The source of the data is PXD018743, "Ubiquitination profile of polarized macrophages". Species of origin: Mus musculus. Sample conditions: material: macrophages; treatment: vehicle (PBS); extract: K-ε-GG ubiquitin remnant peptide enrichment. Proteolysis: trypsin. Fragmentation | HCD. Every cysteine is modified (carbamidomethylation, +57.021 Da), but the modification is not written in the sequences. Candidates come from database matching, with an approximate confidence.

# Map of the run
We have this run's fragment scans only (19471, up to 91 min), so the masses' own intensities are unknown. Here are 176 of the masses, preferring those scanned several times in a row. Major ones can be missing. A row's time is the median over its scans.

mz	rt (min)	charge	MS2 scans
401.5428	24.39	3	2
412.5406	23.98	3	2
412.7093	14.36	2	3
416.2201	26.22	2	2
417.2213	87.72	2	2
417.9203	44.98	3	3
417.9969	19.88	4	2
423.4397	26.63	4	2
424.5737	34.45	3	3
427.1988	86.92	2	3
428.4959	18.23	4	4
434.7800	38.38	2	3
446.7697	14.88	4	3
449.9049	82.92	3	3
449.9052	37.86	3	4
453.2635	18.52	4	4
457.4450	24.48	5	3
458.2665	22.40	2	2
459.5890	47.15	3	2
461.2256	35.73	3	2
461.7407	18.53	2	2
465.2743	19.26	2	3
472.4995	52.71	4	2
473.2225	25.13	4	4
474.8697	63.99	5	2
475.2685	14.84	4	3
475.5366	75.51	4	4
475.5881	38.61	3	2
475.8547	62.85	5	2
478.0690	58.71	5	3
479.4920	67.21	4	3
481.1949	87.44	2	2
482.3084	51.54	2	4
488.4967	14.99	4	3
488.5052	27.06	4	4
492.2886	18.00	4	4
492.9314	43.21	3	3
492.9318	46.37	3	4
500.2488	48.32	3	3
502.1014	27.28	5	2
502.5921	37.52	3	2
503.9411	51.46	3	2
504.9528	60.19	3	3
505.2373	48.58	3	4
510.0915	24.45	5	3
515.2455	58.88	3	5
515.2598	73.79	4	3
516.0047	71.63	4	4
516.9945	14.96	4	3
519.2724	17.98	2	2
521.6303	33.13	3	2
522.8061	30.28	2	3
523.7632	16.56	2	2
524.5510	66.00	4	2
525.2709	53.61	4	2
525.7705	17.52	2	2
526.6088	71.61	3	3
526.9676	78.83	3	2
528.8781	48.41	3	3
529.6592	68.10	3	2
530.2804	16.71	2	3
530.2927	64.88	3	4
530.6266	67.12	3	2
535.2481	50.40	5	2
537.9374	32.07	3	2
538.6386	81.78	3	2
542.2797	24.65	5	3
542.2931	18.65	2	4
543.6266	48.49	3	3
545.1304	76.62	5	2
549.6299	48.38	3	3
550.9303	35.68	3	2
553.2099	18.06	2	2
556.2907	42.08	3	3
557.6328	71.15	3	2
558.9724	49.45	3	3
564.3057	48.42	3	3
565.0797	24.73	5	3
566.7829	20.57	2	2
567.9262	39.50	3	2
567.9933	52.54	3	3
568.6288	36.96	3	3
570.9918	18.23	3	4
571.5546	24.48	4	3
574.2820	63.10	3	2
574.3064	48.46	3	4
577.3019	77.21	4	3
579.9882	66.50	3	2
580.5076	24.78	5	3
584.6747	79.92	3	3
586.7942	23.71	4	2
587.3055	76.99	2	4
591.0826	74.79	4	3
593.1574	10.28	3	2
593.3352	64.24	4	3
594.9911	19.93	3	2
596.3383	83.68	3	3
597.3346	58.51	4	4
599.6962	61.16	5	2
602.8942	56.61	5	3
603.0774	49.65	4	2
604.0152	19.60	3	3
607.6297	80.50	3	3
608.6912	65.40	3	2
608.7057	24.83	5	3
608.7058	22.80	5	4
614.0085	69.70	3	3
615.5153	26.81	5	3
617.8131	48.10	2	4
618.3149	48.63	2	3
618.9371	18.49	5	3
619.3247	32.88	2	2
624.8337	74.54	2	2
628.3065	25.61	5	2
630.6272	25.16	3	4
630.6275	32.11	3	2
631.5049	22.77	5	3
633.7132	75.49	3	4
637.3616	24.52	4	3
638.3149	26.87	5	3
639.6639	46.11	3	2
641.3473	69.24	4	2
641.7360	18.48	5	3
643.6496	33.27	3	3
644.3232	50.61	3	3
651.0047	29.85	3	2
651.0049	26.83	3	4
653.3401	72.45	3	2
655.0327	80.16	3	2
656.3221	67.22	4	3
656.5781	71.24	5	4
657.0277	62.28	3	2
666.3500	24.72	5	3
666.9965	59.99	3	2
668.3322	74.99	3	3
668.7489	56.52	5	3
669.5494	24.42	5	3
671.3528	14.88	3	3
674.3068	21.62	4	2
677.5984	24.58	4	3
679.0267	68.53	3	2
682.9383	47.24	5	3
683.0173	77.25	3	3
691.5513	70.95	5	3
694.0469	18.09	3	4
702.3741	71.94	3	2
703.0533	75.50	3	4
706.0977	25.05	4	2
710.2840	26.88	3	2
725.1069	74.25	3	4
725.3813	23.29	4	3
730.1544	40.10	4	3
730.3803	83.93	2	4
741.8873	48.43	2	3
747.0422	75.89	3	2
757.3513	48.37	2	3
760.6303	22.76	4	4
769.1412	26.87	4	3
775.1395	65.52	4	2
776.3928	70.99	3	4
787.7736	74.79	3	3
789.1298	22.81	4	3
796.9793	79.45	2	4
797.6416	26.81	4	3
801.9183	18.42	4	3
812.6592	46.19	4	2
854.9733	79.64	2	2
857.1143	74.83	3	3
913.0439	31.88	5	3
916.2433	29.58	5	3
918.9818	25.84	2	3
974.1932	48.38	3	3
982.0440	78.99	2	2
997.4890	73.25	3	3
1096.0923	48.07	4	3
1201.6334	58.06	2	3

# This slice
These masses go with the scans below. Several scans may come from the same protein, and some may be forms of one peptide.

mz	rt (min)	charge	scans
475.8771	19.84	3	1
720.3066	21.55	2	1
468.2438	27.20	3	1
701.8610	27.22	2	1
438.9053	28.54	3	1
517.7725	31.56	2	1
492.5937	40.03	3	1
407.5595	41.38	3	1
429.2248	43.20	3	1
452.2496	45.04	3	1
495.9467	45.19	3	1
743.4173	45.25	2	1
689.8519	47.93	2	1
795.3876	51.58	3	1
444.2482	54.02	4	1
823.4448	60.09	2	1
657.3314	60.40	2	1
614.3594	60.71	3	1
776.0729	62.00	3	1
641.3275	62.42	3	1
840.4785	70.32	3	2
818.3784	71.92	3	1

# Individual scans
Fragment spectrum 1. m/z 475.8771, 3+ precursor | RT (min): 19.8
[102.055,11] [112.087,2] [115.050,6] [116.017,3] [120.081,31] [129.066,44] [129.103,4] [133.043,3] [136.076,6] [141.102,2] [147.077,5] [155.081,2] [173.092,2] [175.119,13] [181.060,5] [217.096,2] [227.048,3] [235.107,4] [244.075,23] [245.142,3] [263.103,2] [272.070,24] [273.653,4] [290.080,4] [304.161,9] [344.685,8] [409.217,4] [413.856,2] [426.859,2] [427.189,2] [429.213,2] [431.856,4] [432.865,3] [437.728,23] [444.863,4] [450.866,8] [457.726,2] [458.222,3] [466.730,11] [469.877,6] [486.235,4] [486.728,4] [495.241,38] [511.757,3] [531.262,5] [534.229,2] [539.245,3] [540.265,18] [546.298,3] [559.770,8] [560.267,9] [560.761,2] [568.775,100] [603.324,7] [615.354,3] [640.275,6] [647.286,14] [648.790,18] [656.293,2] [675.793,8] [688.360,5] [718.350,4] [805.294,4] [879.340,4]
Peptide call: ECFDRDGK(+114.04)ER (prob. 99%)
Identified fragments: 102.055: a1; 112.087: Imm-R-NH3; 120.081: Imm-F; 133.043: Imm-C(cam); 175.119: y1; 235.107: FD-CO internal; 263.103: FD internal; 272.070: b2-H2O; 273.653: y3^2+; 290.080: b2; 304.161: y2; 429.213: y6-NH3^2+; 432.865: y9^3+; 437.728: y6^2+; 469.877: parent-H2O^3+; 486.235: y7-H2O^2+; 486.728: y7-NH3^2+; 495.241: y7^2+; 534.229: FDRD internal; 546.298: y3; 559.770: y8-H2O^2+; 560.267: y8-NH3^2+; 568.775: y8^2+; 603.324: y4; 640.275: y9-NH3^2+; 648.790: y9^2+; 718.350: y5; 805.294: b6-H2O

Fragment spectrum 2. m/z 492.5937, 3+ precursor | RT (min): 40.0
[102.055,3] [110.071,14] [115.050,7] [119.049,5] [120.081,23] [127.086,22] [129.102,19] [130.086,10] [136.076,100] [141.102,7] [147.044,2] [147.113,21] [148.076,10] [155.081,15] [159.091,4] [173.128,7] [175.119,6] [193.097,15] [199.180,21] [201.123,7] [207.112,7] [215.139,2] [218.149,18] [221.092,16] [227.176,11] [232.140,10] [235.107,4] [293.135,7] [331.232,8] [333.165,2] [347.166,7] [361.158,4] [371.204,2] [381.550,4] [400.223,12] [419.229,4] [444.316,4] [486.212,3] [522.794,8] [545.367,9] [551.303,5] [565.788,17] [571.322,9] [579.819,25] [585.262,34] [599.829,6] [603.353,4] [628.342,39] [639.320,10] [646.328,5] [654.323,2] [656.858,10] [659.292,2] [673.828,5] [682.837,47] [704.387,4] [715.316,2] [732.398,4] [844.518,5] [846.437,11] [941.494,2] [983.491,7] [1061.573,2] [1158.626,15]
Peptide call: YGPPGCGK(+114.04)TLLAK (prob. 90%) / YGPPGCGK(+114.04)TLIAK (prob. 10%)
The I/L forms fit the peaks equally well.
Identified fragments for the leading candidate: 127.086: GP-CO internal; 129.102: y1-H2O; 130.086: y1-NH3; 136.076: Imm-Y; 147.113: y1; 155.081: GP internal; 193.097: a2; 199.180: LL-CO internal; 201.123: y2-NH3; 215.139: TL internal; 218.149: y2; 221.092: b2; 227.176: LL internal; 331.232: y3; 419.229: y11^3+; 444.316: y4; 545.367: y5; 579.819: y10^2+; 628.342: y11^2+; 656.858: y12^2+; 715.316: PGCGK(+114.04)T internal; 844.518: y7; 1061.573: y9; 1158.626: y10

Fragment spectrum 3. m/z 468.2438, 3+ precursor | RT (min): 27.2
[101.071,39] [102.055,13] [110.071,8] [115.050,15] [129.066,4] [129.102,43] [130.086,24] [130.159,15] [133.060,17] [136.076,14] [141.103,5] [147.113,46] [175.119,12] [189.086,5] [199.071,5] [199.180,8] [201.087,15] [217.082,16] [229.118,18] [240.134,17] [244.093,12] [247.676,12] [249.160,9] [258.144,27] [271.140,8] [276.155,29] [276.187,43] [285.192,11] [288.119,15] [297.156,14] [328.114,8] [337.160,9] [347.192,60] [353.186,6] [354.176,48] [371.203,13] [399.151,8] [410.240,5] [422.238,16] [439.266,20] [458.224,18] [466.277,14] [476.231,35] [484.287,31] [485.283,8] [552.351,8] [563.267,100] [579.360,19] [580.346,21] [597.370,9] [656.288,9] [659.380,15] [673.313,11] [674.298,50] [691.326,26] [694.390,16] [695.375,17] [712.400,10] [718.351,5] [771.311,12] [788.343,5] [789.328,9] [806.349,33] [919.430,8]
Peptide call: QK(+114.04)ILDQSEAEK (prob. 99%)
Identified fragments: 101.071: a1; 102.055: Imm-E; 129.102: y1-H2O; 130.086: y1-NH3; 147.113: y1; 189.086: SE-CO internal; 199.071: SE-H2O internal; 201.087: EA internal; 217.082: SE internal; 229.118: LD internal; 244.093: DQ internal; 258.144: y2-H2O; 276.155: y2; 288.119: SEA internal; 337.160: y6-H2O^2+; 347.192: y3; 354.176: b2-NH3; 371.203: b2; 458.224: y4-H2O; 466.277: b3-H2O; 476.231: y4; 484.287: b3; 563.267: y5; 579.360: b4-H2O; 580.346: b4-NH3; 597.370: b4; 673.313: y6-H2O; 674.298: y6-NH3; 691.326: y6; 694.390: b5-H2O; 695.375: b5-NH3; 712.400: b5; 788.343: y7-H2O; 789.328: y7-NH3; 806.349: y7; 919.430: y8

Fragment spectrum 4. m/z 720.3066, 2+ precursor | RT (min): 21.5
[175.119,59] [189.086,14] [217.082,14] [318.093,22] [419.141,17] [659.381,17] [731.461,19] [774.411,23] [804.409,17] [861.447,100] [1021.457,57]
Peptide call: SDDTCSDEK(+114.04)IR (prob. 99%)
Identified fragments: 175.119: y1; 189.086: DT-CO internal; 217.082: DT internal; 318.093: b3; 419.141: b4; 659.381: y4; 774.411: y5; 861.447: y6

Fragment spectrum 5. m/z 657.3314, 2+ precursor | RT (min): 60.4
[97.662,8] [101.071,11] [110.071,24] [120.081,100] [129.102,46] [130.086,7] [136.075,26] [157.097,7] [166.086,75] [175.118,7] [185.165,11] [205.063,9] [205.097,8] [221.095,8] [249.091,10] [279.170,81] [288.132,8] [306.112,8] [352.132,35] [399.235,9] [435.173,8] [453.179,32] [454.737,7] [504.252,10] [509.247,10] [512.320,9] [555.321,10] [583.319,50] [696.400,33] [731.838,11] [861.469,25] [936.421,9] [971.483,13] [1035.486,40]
Peptide call: FGM(+15.99)TPSK(+114.04)GVLF (prob. 99%)
Identified fragments: 120.081: Imm-F; 129.102: GV-CO internal; 157.097: GV internal; 166.086: y1; 205.063: GM(+15.99) internal; 205.097: b2; 221.095: M(+15.99)T-CO internal; 249.091: M(+15.99)T internal; 279.170: y2; 288.132: b3-CH4SO; 306.112: GM(+15.99)T internal; 352.132: b3; 399.235: K(+114.04)GV internal; 435.173: b4-H2O; 453.179: b4; 509.247: b9-H2O^2+; 512.320: K(+114.04)GVL internal; 583.319: PSK(+114.04)GV internal; 696.400: PSK(+114.04)GVL internal; 936.421: b8; 1035.486: b9

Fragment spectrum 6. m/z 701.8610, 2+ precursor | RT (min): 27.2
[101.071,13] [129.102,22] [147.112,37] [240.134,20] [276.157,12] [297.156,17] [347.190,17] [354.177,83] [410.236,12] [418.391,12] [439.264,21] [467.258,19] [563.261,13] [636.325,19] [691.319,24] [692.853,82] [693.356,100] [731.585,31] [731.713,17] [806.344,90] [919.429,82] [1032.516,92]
The same neutral mass as scan 3, in a different charge state and at about the same time. The peaks in common include scan 3's y1, y2, y3, y5, y6, y7 and y8.
Peptide call: QK(+114.04)ILDQSEAEK (prob. 99%)
Identified fragments: 101.071: a1; 129.102: y1-H2O; 147.112: y1; 276.157: y2; 347.190: y3; 354.177: b2-NH3; 467.258: b3-NH3; 563.261: y5; 691.319: y6; 692.853: parent-H2O^2+; 693.356: parent-NH3^2+; 806.344: y7; 919.429: y8; 1032.516: y9

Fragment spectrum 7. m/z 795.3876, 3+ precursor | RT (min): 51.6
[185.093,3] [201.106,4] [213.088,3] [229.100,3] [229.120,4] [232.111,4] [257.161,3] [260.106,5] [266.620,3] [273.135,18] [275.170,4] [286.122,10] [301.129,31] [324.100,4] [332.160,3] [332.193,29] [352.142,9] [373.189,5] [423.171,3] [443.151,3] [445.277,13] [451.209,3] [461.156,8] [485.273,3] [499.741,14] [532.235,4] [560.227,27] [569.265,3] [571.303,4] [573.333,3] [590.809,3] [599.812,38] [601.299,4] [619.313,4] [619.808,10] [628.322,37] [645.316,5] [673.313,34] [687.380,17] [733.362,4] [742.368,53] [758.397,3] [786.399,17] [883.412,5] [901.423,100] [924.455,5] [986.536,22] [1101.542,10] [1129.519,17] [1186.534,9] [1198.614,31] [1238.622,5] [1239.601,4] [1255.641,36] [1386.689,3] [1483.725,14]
Peptide call: HYCVILDPMGPDGK(+114.04)NQLGQK (prob. 99%)
Identified fragments: 185.093: DP-CO internal; 201.106: PM-CO internal; 213.088: DP internal; 229.100: PM internal; 229.120: LD internal; 232.111: CV-CO internal; 257.161: y2-H2O; 260.106: CV internal; 273.135: a2; 275.170: y2; 286.122: PMG internal; 301.129: b2; 324.100: YC internal; 332.193: y3; 373.189: CVI internal; 423.171: YCV internal; 443.151: b3-H2O; 445.277: y4; 451.209: b7^2+; 461.156: b3; 499.741: b8^2+; 532.235: a4; 560.227: b4; 573.333: y5; 590.809: y10-H2O^2+; 599.812: y10^2+; 619.313: y11-H2O^2+; 619.808: y11-NH3^2+; 628.322: y11^2+; 645.316: a5; 673.313: b5; 687.380: y6; 733.362: y13-H2O^2+; 742.368: y13^2+; 758.397: a6; 786.399: b6; 883.412: b7-H2O; 901.423: b7; 986.536: y8; 1129.519: b9; 1186.534: b10; 1198.614: y10; 1238.622: y11-NH3; 1255.641: y11; 1386.689: y12; 1483.725: y13

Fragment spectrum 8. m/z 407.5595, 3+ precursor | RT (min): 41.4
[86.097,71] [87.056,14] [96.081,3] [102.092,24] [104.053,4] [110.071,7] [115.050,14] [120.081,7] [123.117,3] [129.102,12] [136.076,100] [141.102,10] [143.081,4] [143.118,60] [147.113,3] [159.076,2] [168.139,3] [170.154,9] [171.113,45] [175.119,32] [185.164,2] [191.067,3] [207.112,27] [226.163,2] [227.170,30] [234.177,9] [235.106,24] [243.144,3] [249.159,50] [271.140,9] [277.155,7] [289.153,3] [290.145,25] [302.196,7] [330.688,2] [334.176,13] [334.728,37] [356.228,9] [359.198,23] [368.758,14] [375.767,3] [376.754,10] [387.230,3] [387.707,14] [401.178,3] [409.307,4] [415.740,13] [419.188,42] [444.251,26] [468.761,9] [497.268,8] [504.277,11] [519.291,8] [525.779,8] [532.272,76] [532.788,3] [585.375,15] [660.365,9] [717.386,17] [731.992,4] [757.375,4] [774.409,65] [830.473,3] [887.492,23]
Peptide call: VAYIK(+114.04)LEDR (prob. 99%)
Identified fragments: 86.097: Imm-L/I; 136.076: Imm-Y; 143.118: a2; 171.113: b2; 175.119: y1; 207.112: AY-CO internal; 235.106: AY internal; 249.159: YI-CO internal; 277.155: YI internal; 290.145: y2; 334.176: b3; 356.228: IK(+114.04) internal; 387.707: y5^2+; 401.178: y3-H2O; 419.188: y3; 444.251: y6^2+; 519.291: YIK(+114.04) internal; 525.779: y7^2+; 532.272: y4; 774.409: y5; 887.492: y6

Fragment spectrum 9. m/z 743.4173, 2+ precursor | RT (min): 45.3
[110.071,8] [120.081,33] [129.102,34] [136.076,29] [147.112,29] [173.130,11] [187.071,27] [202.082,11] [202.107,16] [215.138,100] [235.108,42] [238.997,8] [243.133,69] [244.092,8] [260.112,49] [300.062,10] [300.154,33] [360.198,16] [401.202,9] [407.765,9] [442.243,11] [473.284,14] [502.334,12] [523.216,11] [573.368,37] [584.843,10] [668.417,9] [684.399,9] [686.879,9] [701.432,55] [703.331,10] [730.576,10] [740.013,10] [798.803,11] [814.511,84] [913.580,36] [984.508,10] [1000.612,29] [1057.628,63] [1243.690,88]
Peptide call: IEGEGSVLQAK(+114.04)LK (prob. 99%)
Identified fragments: 129.102: y1-H2O; 147.112: y1; 187.071: EG internal; 215.138: a2; 243.133: b2; 244.092: GEG internal; 300.154: b3; 407.765: y6^2+; 442.243: QAK(+114.04) internal; 502.334: y3; 573.368: y4; 584.843: y10-H2O^2+; 684.399: y5-NH3; 686.879: y12^2+; 701.432: y5; 814.511: y6; 913.580: y7; 984.508: b10; 1000.612: y8; 1057.628: y9; 1243.690: y11

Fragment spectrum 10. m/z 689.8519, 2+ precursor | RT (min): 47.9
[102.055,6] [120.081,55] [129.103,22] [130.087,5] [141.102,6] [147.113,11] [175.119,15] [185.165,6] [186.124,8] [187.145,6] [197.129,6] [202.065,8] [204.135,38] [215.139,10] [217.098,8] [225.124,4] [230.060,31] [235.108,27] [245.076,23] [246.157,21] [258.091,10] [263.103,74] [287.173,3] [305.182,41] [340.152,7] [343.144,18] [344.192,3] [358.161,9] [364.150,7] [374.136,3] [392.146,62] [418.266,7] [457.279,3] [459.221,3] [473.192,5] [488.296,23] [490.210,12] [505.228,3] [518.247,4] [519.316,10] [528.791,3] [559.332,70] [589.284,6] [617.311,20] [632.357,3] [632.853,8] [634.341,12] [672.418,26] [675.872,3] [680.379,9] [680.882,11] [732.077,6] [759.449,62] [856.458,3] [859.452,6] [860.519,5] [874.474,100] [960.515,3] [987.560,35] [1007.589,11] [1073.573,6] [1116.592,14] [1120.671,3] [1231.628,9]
Peptide call: FDELDSIAK(+114.04)AR (prob. 99%)
Identified fragments: 102.055: Imm-E; 120.081: Imm-F; 175.119: y1; 235.108: a2; 245.076: DE internal; 246.157: y2; 263.103: b2; 340.152: DEL-H2O internal; 358.161: DEL internal; 364.150: a3; 374.136: b3-H2O; 392.146: b3; 473.192: DELD internal; 488.296: y3; 505.228: b4; 559.332: y4; 672.418: y5; 759.449: y6; 856.458: y7-H2O; 874.474: y7; 987.560: y8; 1231.628: y10

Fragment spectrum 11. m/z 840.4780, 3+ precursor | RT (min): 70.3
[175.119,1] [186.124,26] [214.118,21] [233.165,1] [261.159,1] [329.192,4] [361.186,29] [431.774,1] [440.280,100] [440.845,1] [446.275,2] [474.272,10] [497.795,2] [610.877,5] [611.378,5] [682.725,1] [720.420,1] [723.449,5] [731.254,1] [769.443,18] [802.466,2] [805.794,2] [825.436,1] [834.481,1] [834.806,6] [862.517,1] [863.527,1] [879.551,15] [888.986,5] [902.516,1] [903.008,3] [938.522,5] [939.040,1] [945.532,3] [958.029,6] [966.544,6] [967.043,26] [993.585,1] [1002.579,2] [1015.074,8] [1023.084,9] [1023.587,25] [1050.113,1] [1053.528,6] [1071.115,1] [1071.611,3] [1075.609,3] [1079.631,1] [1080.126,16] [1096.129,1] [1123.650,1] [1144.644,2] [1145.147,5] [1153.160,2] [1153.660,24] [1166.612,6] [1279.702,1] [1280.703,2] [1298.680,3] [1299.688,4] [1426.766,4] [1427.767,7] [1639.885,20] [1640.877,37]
Peptide call: NVFIIGATNRPDIIDPAILRPGR isolated at M+1 (prob. 55%) / NVFIIGATN(+0.98)RPDIIDPAILRPGR (prob. 25%)
The extra dalton could be deamidation or an isotope peak.
Identified fragments for the leading candidate: 175.119: y1; 186.124: a2; 214.118: b2; 233.165: FI-CO internal; 261.159: FI internal; 329.192: y3; 361.186: b3; 440.280: y8^2+; 446.275: a4; 474.272: b4; 497.795: y9^2+; 610.877: y11^2+; 611.378: y11^2+ isotope; 862.517: y8-NH3; 863.527: y8-NH3 isotope; 879.551: y8; 902.516: y16^2+; 958.029: y18-NH3^2+; 966.544: y18^2+; 967.043: y18^2+ isotope; 1023.084: y19^2+; 1023.587: y19^2+ isotope; 1071.115: y20-NH3^2+; 1071.611: y20-NH3^2+ isotope; 1079.631: y20^2+; 1080.126: y20^2+ isotope; 1144.644: y21-NH3^2+; 1145.147: y21-NH3^2+ isotope; 1153.160: y21^2+; 1153.660: y21^2+ isotope; 1298.680: b12; 1299.688: b12 isotope; 1639.885: b15; 1640.877: b15 isotope

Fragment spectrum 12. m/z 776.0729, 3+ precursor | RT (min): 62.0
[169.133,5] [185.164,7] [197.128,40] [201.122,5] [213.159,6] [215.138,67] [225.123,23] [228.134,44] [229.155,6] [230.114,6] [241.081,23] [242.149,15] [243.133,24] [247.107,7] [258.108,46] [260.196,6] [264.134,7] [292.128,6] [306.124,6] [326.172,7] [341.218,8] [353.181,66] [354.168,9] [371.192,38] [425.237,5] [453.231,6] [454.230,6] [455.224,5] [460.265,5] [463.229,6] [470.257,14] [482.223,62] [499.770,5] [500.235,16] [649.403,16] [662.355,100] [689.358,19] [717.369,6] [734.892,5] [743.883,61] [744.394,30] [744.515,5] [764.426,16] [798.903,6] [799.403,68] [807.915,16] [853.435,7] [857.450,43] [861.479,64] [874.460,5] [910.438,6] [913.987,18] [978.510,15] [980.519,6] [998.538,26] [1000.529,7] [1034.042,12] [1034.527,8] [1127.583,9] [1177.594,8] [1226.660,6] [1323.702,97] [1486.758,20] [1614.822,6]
Peptide call: ELQELVQYPVEHPDK(+114.04)FLK (prob. 95%)
Identified fragments: 169.133: PV-CO internal; 185.164: LV-CO internal; 197.128: PV internal; 213.159: LV internal; 215.138: a2; 225.123: b2-H2O; 228.134: VQ internal; 230.114: QE-CO internal; 242.149: LQ internal; 243.133: b2; 258.108: QE internal; 260.196: y2; 264.134: QY-CO internal; 292.128: QY internal; 326.172: PVE internal; 341.218: LVQ internal; 353.181: b3-H2O; 354.168: b3-NH3; 371.192: b3; 455.224: PDK(+114.04) internal; 463.229: PVEH internal; 470.257: QELV internal; 482.223: b4-H2O; 499.770: y7^2+; 500.235: b4; 649.403: y4; 662.355: y10^2+; 743.883: y11^2+; 764.426: y5; 798.903: y12-H2O^2+; 799.403: y12-NH3^2+; 807.915: y12^2+; 857.450: y13^2+; 861.479: y6; 913.987: y14^2+; 978.510: y15^2+; 980.519: y7-H2O; 998.538: y7; 1127.583: y8; 1226.660: y9; 1323.702: y10; 1486.758: y11; 1614.822: y12

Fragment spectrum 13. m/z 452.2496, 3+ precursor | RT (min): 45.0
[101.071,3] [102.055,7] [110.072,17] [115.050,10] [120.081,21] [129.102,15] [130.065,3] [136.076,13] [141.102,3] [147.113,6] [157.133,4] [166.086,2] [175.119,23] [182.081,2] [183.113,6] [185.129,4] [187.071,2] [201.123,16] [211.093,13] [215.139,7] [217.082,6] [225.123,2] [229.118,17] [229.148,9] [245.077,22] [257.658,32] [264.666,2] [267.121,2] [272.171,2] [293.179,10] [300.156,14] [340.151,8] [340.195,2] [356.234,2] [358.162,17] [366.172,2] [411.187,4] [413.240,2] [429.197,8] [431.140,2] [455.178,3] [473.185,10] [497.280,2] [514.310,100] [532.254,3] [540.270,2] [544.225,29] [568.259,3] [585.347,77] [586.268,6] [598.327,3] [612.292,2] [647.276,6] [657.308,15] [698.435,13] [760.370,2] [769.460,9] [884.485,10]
Peptide call: IDELDAIAPK(+114.04)R (prob. 99%)
Identified fragments: 102.055: Imm-E; 157.133: AI-CO internal; 175.119: y1; 185.129: AI internal; 187.071: DA internal; 201.123: a2; 217.082: DE-CO internal; 229.118: b2; 245.077: DE internal; 257.658: y3^2+; 293.179: y4^2+; 300.156: LDA internal; 340.151: b3-H2O; 340.195: PK(+114.04) internal; 358.162: b3; 413.240: LDAI internal; 429.197: ELDA internal; 473.185: DELD internal; 497.280: y3-NH3; 514.310: y3; 568.259: b5-H2O; 585.347: y4; 586.268: b5; 657.308: b6; 698.435: y5; 769.460: y6; 884.485: y7

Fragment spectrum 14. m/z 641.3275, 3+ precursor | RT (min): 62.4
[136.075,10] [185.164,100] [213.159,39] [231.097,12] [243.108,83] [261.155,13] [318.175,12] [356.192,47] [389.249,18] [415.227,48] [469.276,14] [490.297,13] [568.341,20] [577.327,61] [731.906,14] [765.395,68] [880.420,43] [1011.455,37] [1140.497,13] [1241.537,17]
Peptide call: VINQILTEMDGMSTK(+114.04)K (prob. 98%)
Identified fragments: 185.164: a2; 213.159: b2; 231.097: TE internal; 243.108: NQ internal; 356.192: INQ internal; 389.249: y2; 469.276: INQI internal; 490.297: y3; 568.341: b5; 577.327: y4; 765.395: y6; 880.420: y7; 1011.455: y8; 1140.497: y9; 1241.537: y10

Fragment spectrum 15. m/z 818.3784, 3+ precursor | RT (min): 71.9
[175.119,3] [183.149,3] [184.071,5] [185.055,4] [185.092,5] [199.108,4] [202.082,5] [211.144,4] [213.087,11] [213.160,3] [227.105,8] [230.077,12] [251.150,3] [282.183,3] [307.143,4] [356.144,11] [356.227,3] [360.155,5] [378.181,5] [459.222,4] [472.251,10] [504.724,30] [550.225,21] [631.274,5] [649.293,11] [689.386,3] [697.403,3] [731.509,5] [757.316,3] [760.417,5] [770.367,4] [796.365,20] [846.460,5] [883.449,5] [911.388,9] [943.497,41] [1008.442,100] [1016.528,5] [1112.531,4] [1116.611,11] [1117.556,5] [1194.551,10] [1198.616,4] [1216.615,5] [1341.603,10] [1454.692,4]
Peptide call: NDPEETAK(+114.04)LFSVPDFVGDACK (prob. 99%)
Identified fragments: 185.092: DP-CO internal; 202.082: a2; 213.087: DP internal; 230.077: b2; 307.143: y2; 356.144: PEE internal; 356.227: K(+114.04)L internal; 360.155: PDF internal; 378.181: y3; 459.222: VPDF internal; 504.724: y9^2+; 550.225: y5; 631.274: y6-H2O; 649.293: y6; 770.367: PEETAK(+114.04) internal; 796.365: y7; 911.388: y8; 1008.442: y9; 1112.531: b9; 1194.551: y11; 1341.603: y12; 1454.692: y13

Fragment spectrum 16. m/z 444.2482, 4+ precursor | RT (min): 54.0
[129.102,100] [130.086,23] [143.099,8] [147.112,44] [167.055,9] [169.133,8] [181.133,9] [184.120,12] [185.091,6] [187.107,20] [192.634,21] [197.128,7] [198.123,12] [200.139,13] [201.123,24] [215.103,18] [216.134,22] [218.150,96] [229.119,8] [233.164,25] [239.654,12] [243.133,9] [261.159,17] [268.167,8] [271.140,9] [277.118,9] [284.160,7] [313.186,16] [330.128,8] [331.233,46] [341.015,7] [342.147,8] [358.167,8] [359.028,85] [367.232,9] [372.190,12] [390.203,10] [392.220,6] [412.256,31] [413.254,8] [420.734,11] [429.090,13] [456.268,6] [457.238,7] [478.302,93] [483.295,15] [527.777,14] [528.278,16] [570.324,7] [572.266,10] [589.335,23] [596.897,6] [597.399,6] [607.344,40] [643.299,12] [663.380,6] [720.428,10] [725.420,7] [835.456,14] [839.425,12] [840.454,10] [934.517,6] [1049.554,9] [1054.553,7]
Peptide call: KSPVAK(+114.04)DVDLEFLAK (prob. 99%)
Identified fragments: 129.102: y1-H2O; 130.086: y1-NH3; 147.112: y1; 169.133: PV-CO internal; 185.091: SP internal; 187.107: DV-CO internal; 197.128: PV internal; 198.123: b2-H2O; 200.139: y2-H2O; 201.123: y2-NH3; 215.103: DV internal; 216.134: b2; 218.150: y2; 229.119: DL internal; 233.164: FL-CO internal; 239.654: y4^2+; 243.133: LE internal; 261.159: FL internal; 268.167: PVA internal; 277.118: EF internal; 284.160: SPV internal; 313.186: b3; 330.128: DVD internal; 331.233: y3; 372.190: LEF-H2O internal; 390.203: LEF internal; 412.256: b4; 420.734: b7^2+; 457.238: K(+114.04)DV internal; 478.302: y4; 483.295: b5; 527.777: b9^2+; 528.278: VAK(+114.04)D internal; 572.266: K(+114.04)DVD internal; 589.335: y5-H2O; 607.344: y5; 720.428: y6; 725.420: b6; 835.456: y7; 840.454: b7; 934.517: y8; 1049.554: y9; 1054.553: b9

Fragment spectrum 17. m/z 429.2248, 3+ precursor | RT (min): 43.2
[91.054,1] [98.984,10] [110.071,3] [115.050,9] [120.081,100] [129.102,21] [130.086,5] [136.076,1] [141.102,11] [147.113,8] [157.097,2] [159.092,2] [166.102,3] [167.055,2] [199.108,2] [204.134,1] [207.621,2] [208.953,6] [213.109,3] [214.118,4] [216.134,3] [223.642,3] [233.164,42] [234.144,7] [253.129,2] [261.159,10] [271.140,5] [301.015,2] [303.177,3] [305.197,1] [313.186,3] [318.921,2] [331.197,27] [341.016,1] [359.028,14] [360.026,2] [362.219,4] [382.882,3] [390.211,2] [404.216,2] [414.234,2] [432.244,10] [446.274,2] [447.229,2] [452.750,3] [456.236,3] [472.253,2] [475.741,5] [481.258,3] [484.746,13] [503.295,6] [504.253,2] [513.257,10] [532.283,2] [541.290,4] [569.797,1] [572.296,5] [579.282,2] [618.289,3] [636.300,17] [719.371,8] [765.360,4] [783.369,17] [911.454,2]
Peptide call: FLK(+114.04)FGM(+15.99)TPSK (prob. 99%)
Identified fragments: 120.081: Imm-F; 129.102: y1-H2O; 130.086: y1-NH3; 147.113: y1; 157.097: y3-H2O^2+; 166.102: y3^2+; 199.108: TP internal; 207.621: y4-H2O^2+; 216.134: y2-H2O; 233.164: a2; 234.144: y2; 261.159: b2; 313.186: y3-H2O; 331.197: y3; 362.219: K(+114.04)F-CO internal; 390.211: K(+114.04)F internal; 414.234: y4-H2O; 432.244: y4; 481.258: y8-CH4SO^2+; 503.295: b3; 504.253: y8-H2O^2+; 513.257: y8^2+; 569.797: y9^2+; 579.282: y5; 618.289: y6-H2O; 636.300: y6; 719.371: y7-CH4SO; 765.360: y7-H2O; 783.369: y7

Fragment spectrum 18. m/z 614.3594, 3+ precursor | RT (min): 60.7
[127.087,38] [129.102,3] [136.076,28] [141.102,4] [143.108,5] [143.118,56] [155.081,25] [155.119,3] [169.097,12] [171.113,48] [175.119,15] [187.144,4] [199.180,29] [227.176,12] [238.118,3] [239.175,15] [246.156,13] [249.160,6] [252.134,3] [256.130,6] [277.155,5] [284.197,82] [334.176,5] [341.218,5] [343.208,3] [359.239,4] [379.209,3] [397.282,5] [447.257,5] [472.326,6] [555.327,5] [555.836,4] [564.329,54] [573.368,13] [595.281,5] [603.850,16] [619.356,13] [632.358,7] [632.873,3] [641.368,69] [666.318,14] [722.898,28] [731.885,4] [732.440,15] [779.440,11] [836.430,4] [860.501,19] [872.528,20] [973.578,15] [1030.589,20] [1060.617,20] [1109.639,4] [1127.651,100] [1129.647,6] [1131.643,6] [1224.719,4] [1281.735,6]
Peptide call: GILLYGPPGTGK(+114.04)TLIAR (prob. 99%)
Identified fragments: 127.087: GP-CO internal; 136.076: Imm-Y; 143.118: a2; 155.081: GP internal; 171.113: b2; 175.119: y1; 199.180: IL-CO internal; 227.176: IL internal; 238.118: PGT-H2O internal; 246.156: y2; 249.160: LY-CO internal; 252.134: GPP internal; 256.130: PGT internal; 277.155: LY internal; 284.197: b3; 334.176: LYG internal; 359.239: y3; 397.282: b4; 447.257: LLYG internal; 472.326: y4; 555.327: y10-H2O^2+; 564.329: y10^2+; 573.368: y5; 603.850: y11-H2O^2+; 632.358: y12-H2O^2+; 641.368: y12^2+; 722.898: y13^2+; 779.440: y14^2+; 872.528: y7; 973.578: y8; 1030.589: y9; 1109.639: y10-H2O; 1127.651: y10; 1281.735: y12

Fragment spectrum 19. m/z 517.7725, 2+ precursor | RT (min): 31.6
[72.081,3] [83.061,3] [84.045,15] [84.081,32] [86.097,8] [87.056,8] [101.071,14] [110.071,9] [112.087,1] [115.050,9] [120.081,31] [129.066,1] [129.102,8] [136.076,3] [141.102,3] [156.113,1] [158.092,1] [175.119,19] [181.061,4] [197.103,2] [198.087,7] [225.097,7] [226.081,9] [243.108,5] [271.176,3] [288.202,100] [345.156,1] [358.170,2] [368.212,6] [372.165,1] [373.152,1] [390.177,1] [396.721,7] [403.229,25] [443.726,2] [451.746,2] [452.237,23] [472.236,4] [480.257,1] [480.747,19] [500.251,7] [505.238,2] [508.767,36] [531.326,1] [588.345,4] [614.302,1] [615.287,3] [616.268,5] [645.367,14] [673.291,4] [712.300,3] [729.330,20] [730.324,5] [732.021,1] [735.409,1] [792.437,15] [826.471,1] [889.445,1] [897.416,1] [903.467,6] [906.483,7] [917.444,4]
Peptide call: QNFK(+114.04)DLR (prob. 99%)
Identified fragments: 84.045: Imm-Q-NH3; 86.097: Imm-L/I; 87.056: Imm-N; 101.071: a1; 112.087: Imm-R-NH3; 120.081: Imm-F; 158.092: y1-NH3; 175.119: y1; 225.097: b2-H2O; 226.081: b2-NH3; 243.108: b2; 271.176: y2-NH3; 288.202: y2; 358.170: K(+114.04)D internal; 372.165: b3-H2O; 373.152: b3-NH3; 390.177: b3; 396.721: y5^2+; 403.229: y3; 505.238: FK(+114.04)D internal; 508.767: parent-H2O^2+; 614.302: b4-H2O; 615.287: b4-NH3; 645.367: y4; 729.330: b5-H2O; 792.437: y5; 889.445: y6-NH3; 906.483: y6

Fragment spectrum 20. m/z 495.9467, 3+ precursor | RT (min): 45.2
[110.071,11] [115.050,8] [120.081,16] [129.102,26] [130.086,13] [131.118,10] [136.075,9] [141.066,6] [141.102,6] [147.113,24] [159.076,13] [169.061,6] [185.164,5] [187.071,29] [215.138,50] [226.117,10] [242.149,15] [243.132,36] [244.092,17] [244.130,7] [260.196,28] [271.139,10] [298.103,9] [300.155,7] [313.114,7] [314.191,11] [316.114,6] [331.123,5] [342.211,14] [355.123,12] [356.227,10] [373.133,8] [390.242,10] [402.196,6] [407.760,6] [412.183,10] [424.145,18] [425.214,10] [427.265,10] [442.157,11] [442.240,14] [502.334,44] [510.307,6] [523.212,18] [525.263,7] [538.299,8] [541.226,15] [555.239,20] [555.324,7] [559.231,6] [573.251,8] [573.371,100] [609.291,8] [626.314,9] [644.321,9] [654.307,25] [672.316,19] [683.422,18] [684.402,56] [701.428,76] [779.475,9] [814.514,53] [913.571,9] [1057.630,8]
Same neutral mass as scan 9, at another charge and at about the same time. Recurring here: that scan's b3, y1, y3, y4, y5, y6, y6^2+ and y9.
Peptide call: IEGEGSVLQAK(+114.04)LK (prob. 99%)
Identified fragments: 129.102: y1-H2O; 130.086: y1-NH3; 147.113: y1; 159.076: EG-CO internal; 169.061: EG-H2O internal; 187.071: EG internal; 215.138: a2; 226.117: GSV-H2O internal; 242.149: LQ internal; 243.132: b2; 244.092: GEG internal; 244.130: GSV internal; 260.196: y2; 298.103: EGE-H2O internal; 300.155: b3; 316.114: EGE internal; 331.123: GEGS internal; 356.227: K(+114.04)L internal; 373.133: EGEG internal; 407.760: y6^2+; 427.265: AK(+114.04)L internal; 442.240: QAK(+114.04) internal; 502.334: y3; 555.239: b6-H2O; 555.324: LQAK(+114.04) internal; 573.251: b6; 573.371: y4; 644.321: a7; 654.307: b7-H2O; 672.316: b7; 684.402: y5-NH3; 701.428: y5; 814.514: y6; 1057.630: y9

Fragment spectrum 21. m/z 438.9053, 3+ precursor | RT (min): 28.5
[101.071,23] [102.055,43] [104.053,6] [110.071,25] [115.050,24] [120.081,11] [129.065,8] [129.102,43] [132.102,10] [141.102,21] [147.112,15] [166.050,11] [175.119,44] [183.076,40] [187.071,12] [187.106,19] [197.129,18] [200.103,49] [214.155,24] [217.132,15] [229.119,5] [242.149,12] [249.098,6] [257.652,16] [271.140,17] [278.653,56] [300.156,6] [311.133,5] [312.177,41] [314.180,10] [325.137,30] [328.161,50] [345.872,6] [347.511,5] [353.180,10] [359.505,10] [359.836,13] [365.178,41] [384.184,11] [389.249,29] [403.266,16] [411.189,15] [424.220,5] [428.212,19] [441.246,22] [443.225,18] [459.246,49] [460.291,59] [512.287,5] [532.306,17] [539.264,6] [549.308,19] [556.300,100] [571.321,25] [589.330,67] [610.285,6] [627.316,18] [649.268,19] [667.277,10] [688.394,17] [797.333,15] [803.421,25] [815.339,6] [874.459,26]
Peptide call: AQQLADVEAK(+114.04)K (prob. 99%)
Identified fragments: 101.071: Imm-Q; 102.055: Imm-E; 129.102: y1-H2O; 147.112: y1; 183.076: b2-NH3; 200.103: b2; 300.156: LAD internal; 311.133: b3-NH3; 328.161: b3; 389.249: y2; 424.220: b4-NH3; 428.212: QLAD internal; 441.246: b4; 443.225: EAK(+114.04) internal; 460.291: y3; 512.287: b5; 549.308: y9-H2O^2+; 571.321: y4-H2O; 589.330: y4; 610.285: b6-NH3; 627.316: b6; 688.394: y5; 803.421: y6; 874.459: y7

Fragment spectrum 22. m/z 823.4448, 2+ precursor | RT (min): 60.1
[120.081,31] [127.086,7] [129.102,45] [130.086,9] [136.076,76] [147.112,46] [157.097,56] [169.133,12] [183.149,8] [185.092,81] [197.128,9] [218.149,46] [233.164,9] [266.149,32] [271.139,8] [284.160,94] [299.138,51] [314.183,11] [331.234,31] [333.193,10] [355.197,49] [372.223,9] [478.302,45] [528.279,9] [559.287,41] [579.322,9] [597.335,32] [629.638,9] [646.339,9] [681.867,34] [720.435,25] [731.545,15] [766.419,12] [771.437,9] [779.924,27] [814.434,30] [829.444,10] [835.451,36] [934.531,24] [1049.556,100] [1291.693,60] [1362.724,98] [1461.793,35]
Compared with scan 16, this peptide measures about 128.09 Da lighter. Shared peaks include that scan's y1, y2, y3, y4, y6, y7, y8 and y9. Moved by the same mass: scan 16's b3 to 185.092 (b2 here), b4 to 284.160 (b3 here), b5 to 355.197 (b4 here), b6 to 597.335 (b5 here).
Peptide call: SPVAK(+114.04)DVDLEFLAK (prob. 99%)
Identified fragments: 120.081: Imm-F; 129.102: y1-H2O; 130.086: y1-NH3; 147.112: y1; 157.097: a2; 169.133: PV-CO internal; 185.092: b2; 197.128: PV internal; 218.149: y2; 266.149: b3-H2O; 284.160: b3; 314.183: AK(+114.04) internal; 331.234: y3; 355.197: b4; 478.302: y4; 528.279: VAK(+114.04)D internal; 579.322: b5-H2O; 597.335: b5; 681.867: y11^2+; 720.435: y6; 779.924: y13^2+; 814.434: parent-H2O^2+; 835.451: y7; 934.531: y8; 1049.556: y9; 1291.693: y10; 1362.724: y11; 1461.793: y12

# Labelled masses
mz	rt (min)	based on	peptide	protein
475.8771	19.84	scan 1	ECFDRDGK(+114.04)ER	Mvp
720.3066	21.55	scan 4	SDDTCSDEK(+114.04)IR	Vcp
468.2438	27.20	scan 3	QK(+114.04)ILDQSEAEK	Mvp
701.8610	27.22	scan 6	QK(+114.04)ILDQSEAEK	Mvp
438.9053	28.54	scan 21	AQQLADVEAK(+114.04)K	Mvp
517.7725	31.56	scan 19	QNFK(+114.04)DLR	Mvp
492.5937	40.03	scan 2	YGPPGCGK(+114.04)TLLAK	Vcp (or a close relative)
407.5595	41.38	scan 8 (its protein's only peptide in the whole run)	VAYIK(+114.04)LEDR	Necap2 (rests on one peptide)
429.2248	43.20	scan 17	FLK(+114.04)FGM(+15.99)TPSK	Vcp
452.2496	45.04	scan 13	IDELDAIAPK(+114.04)R	Vcp
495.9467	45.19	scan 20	IEGEGSVLQAK(+114.04)LK	Mvp
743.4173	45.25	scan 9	IEGEGSVLQAK(+114.04)LK	Mvp
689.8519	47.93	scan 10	FDELDSIAK(+114.04)AR	Vcp
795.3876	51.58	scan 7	HYCVILDPMGPDGK(+114.04)NQLGQK	Mvp
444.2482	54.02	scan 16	KSPVAK(+114.04)DVDLEFLAK	Vcp
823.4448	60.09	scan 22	SPVAK(+114.04)DVDLEFLAK	Vcp
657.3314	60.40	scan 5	FGM(+15.99)TPSK(+114.04)GVLF	Vcp
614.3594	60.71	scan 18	GILLYGPPGTGK(+114.04)TLIAR	Vcp
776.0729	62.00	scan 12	ELQELVQYPVEHPDK(+114.04)FLK	Vcp
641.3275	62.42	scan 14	VINQILTEMDGMSTK(+114.04)K	Vcp
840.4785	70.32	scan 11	NVFIIGATNRPDIIDPAILRPGR isolated at M+1 (uncertain)	Vcp
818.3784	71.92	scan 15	NDPEETAK(+114.04)LFSVPDFVGDACK	Mvp

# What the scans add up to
- Scans 1, 3, 6, 7, 9, 15, 19, 20 and 21: 7 peptides of Major vault protein (Mvp, Q9EQK5). These scans cover residues 181-190, 233-239, 280-299, 553-573, 691-701, 735-747 and 784-794 of its 861 residues.
- Scans 2, 4, 5, 10, 11, 12, 13, 14, 16, 17, 18 and 22: 12 peptides of Transitional endoplasmic reticulum ATPase (Vcp, Q01853). These scans cover residues 73-83, 240-256, 303-313, 488-529, 576-586, 600-638 and 663-677 of its 806 residues. 1 of the peptides could also come from a close relative.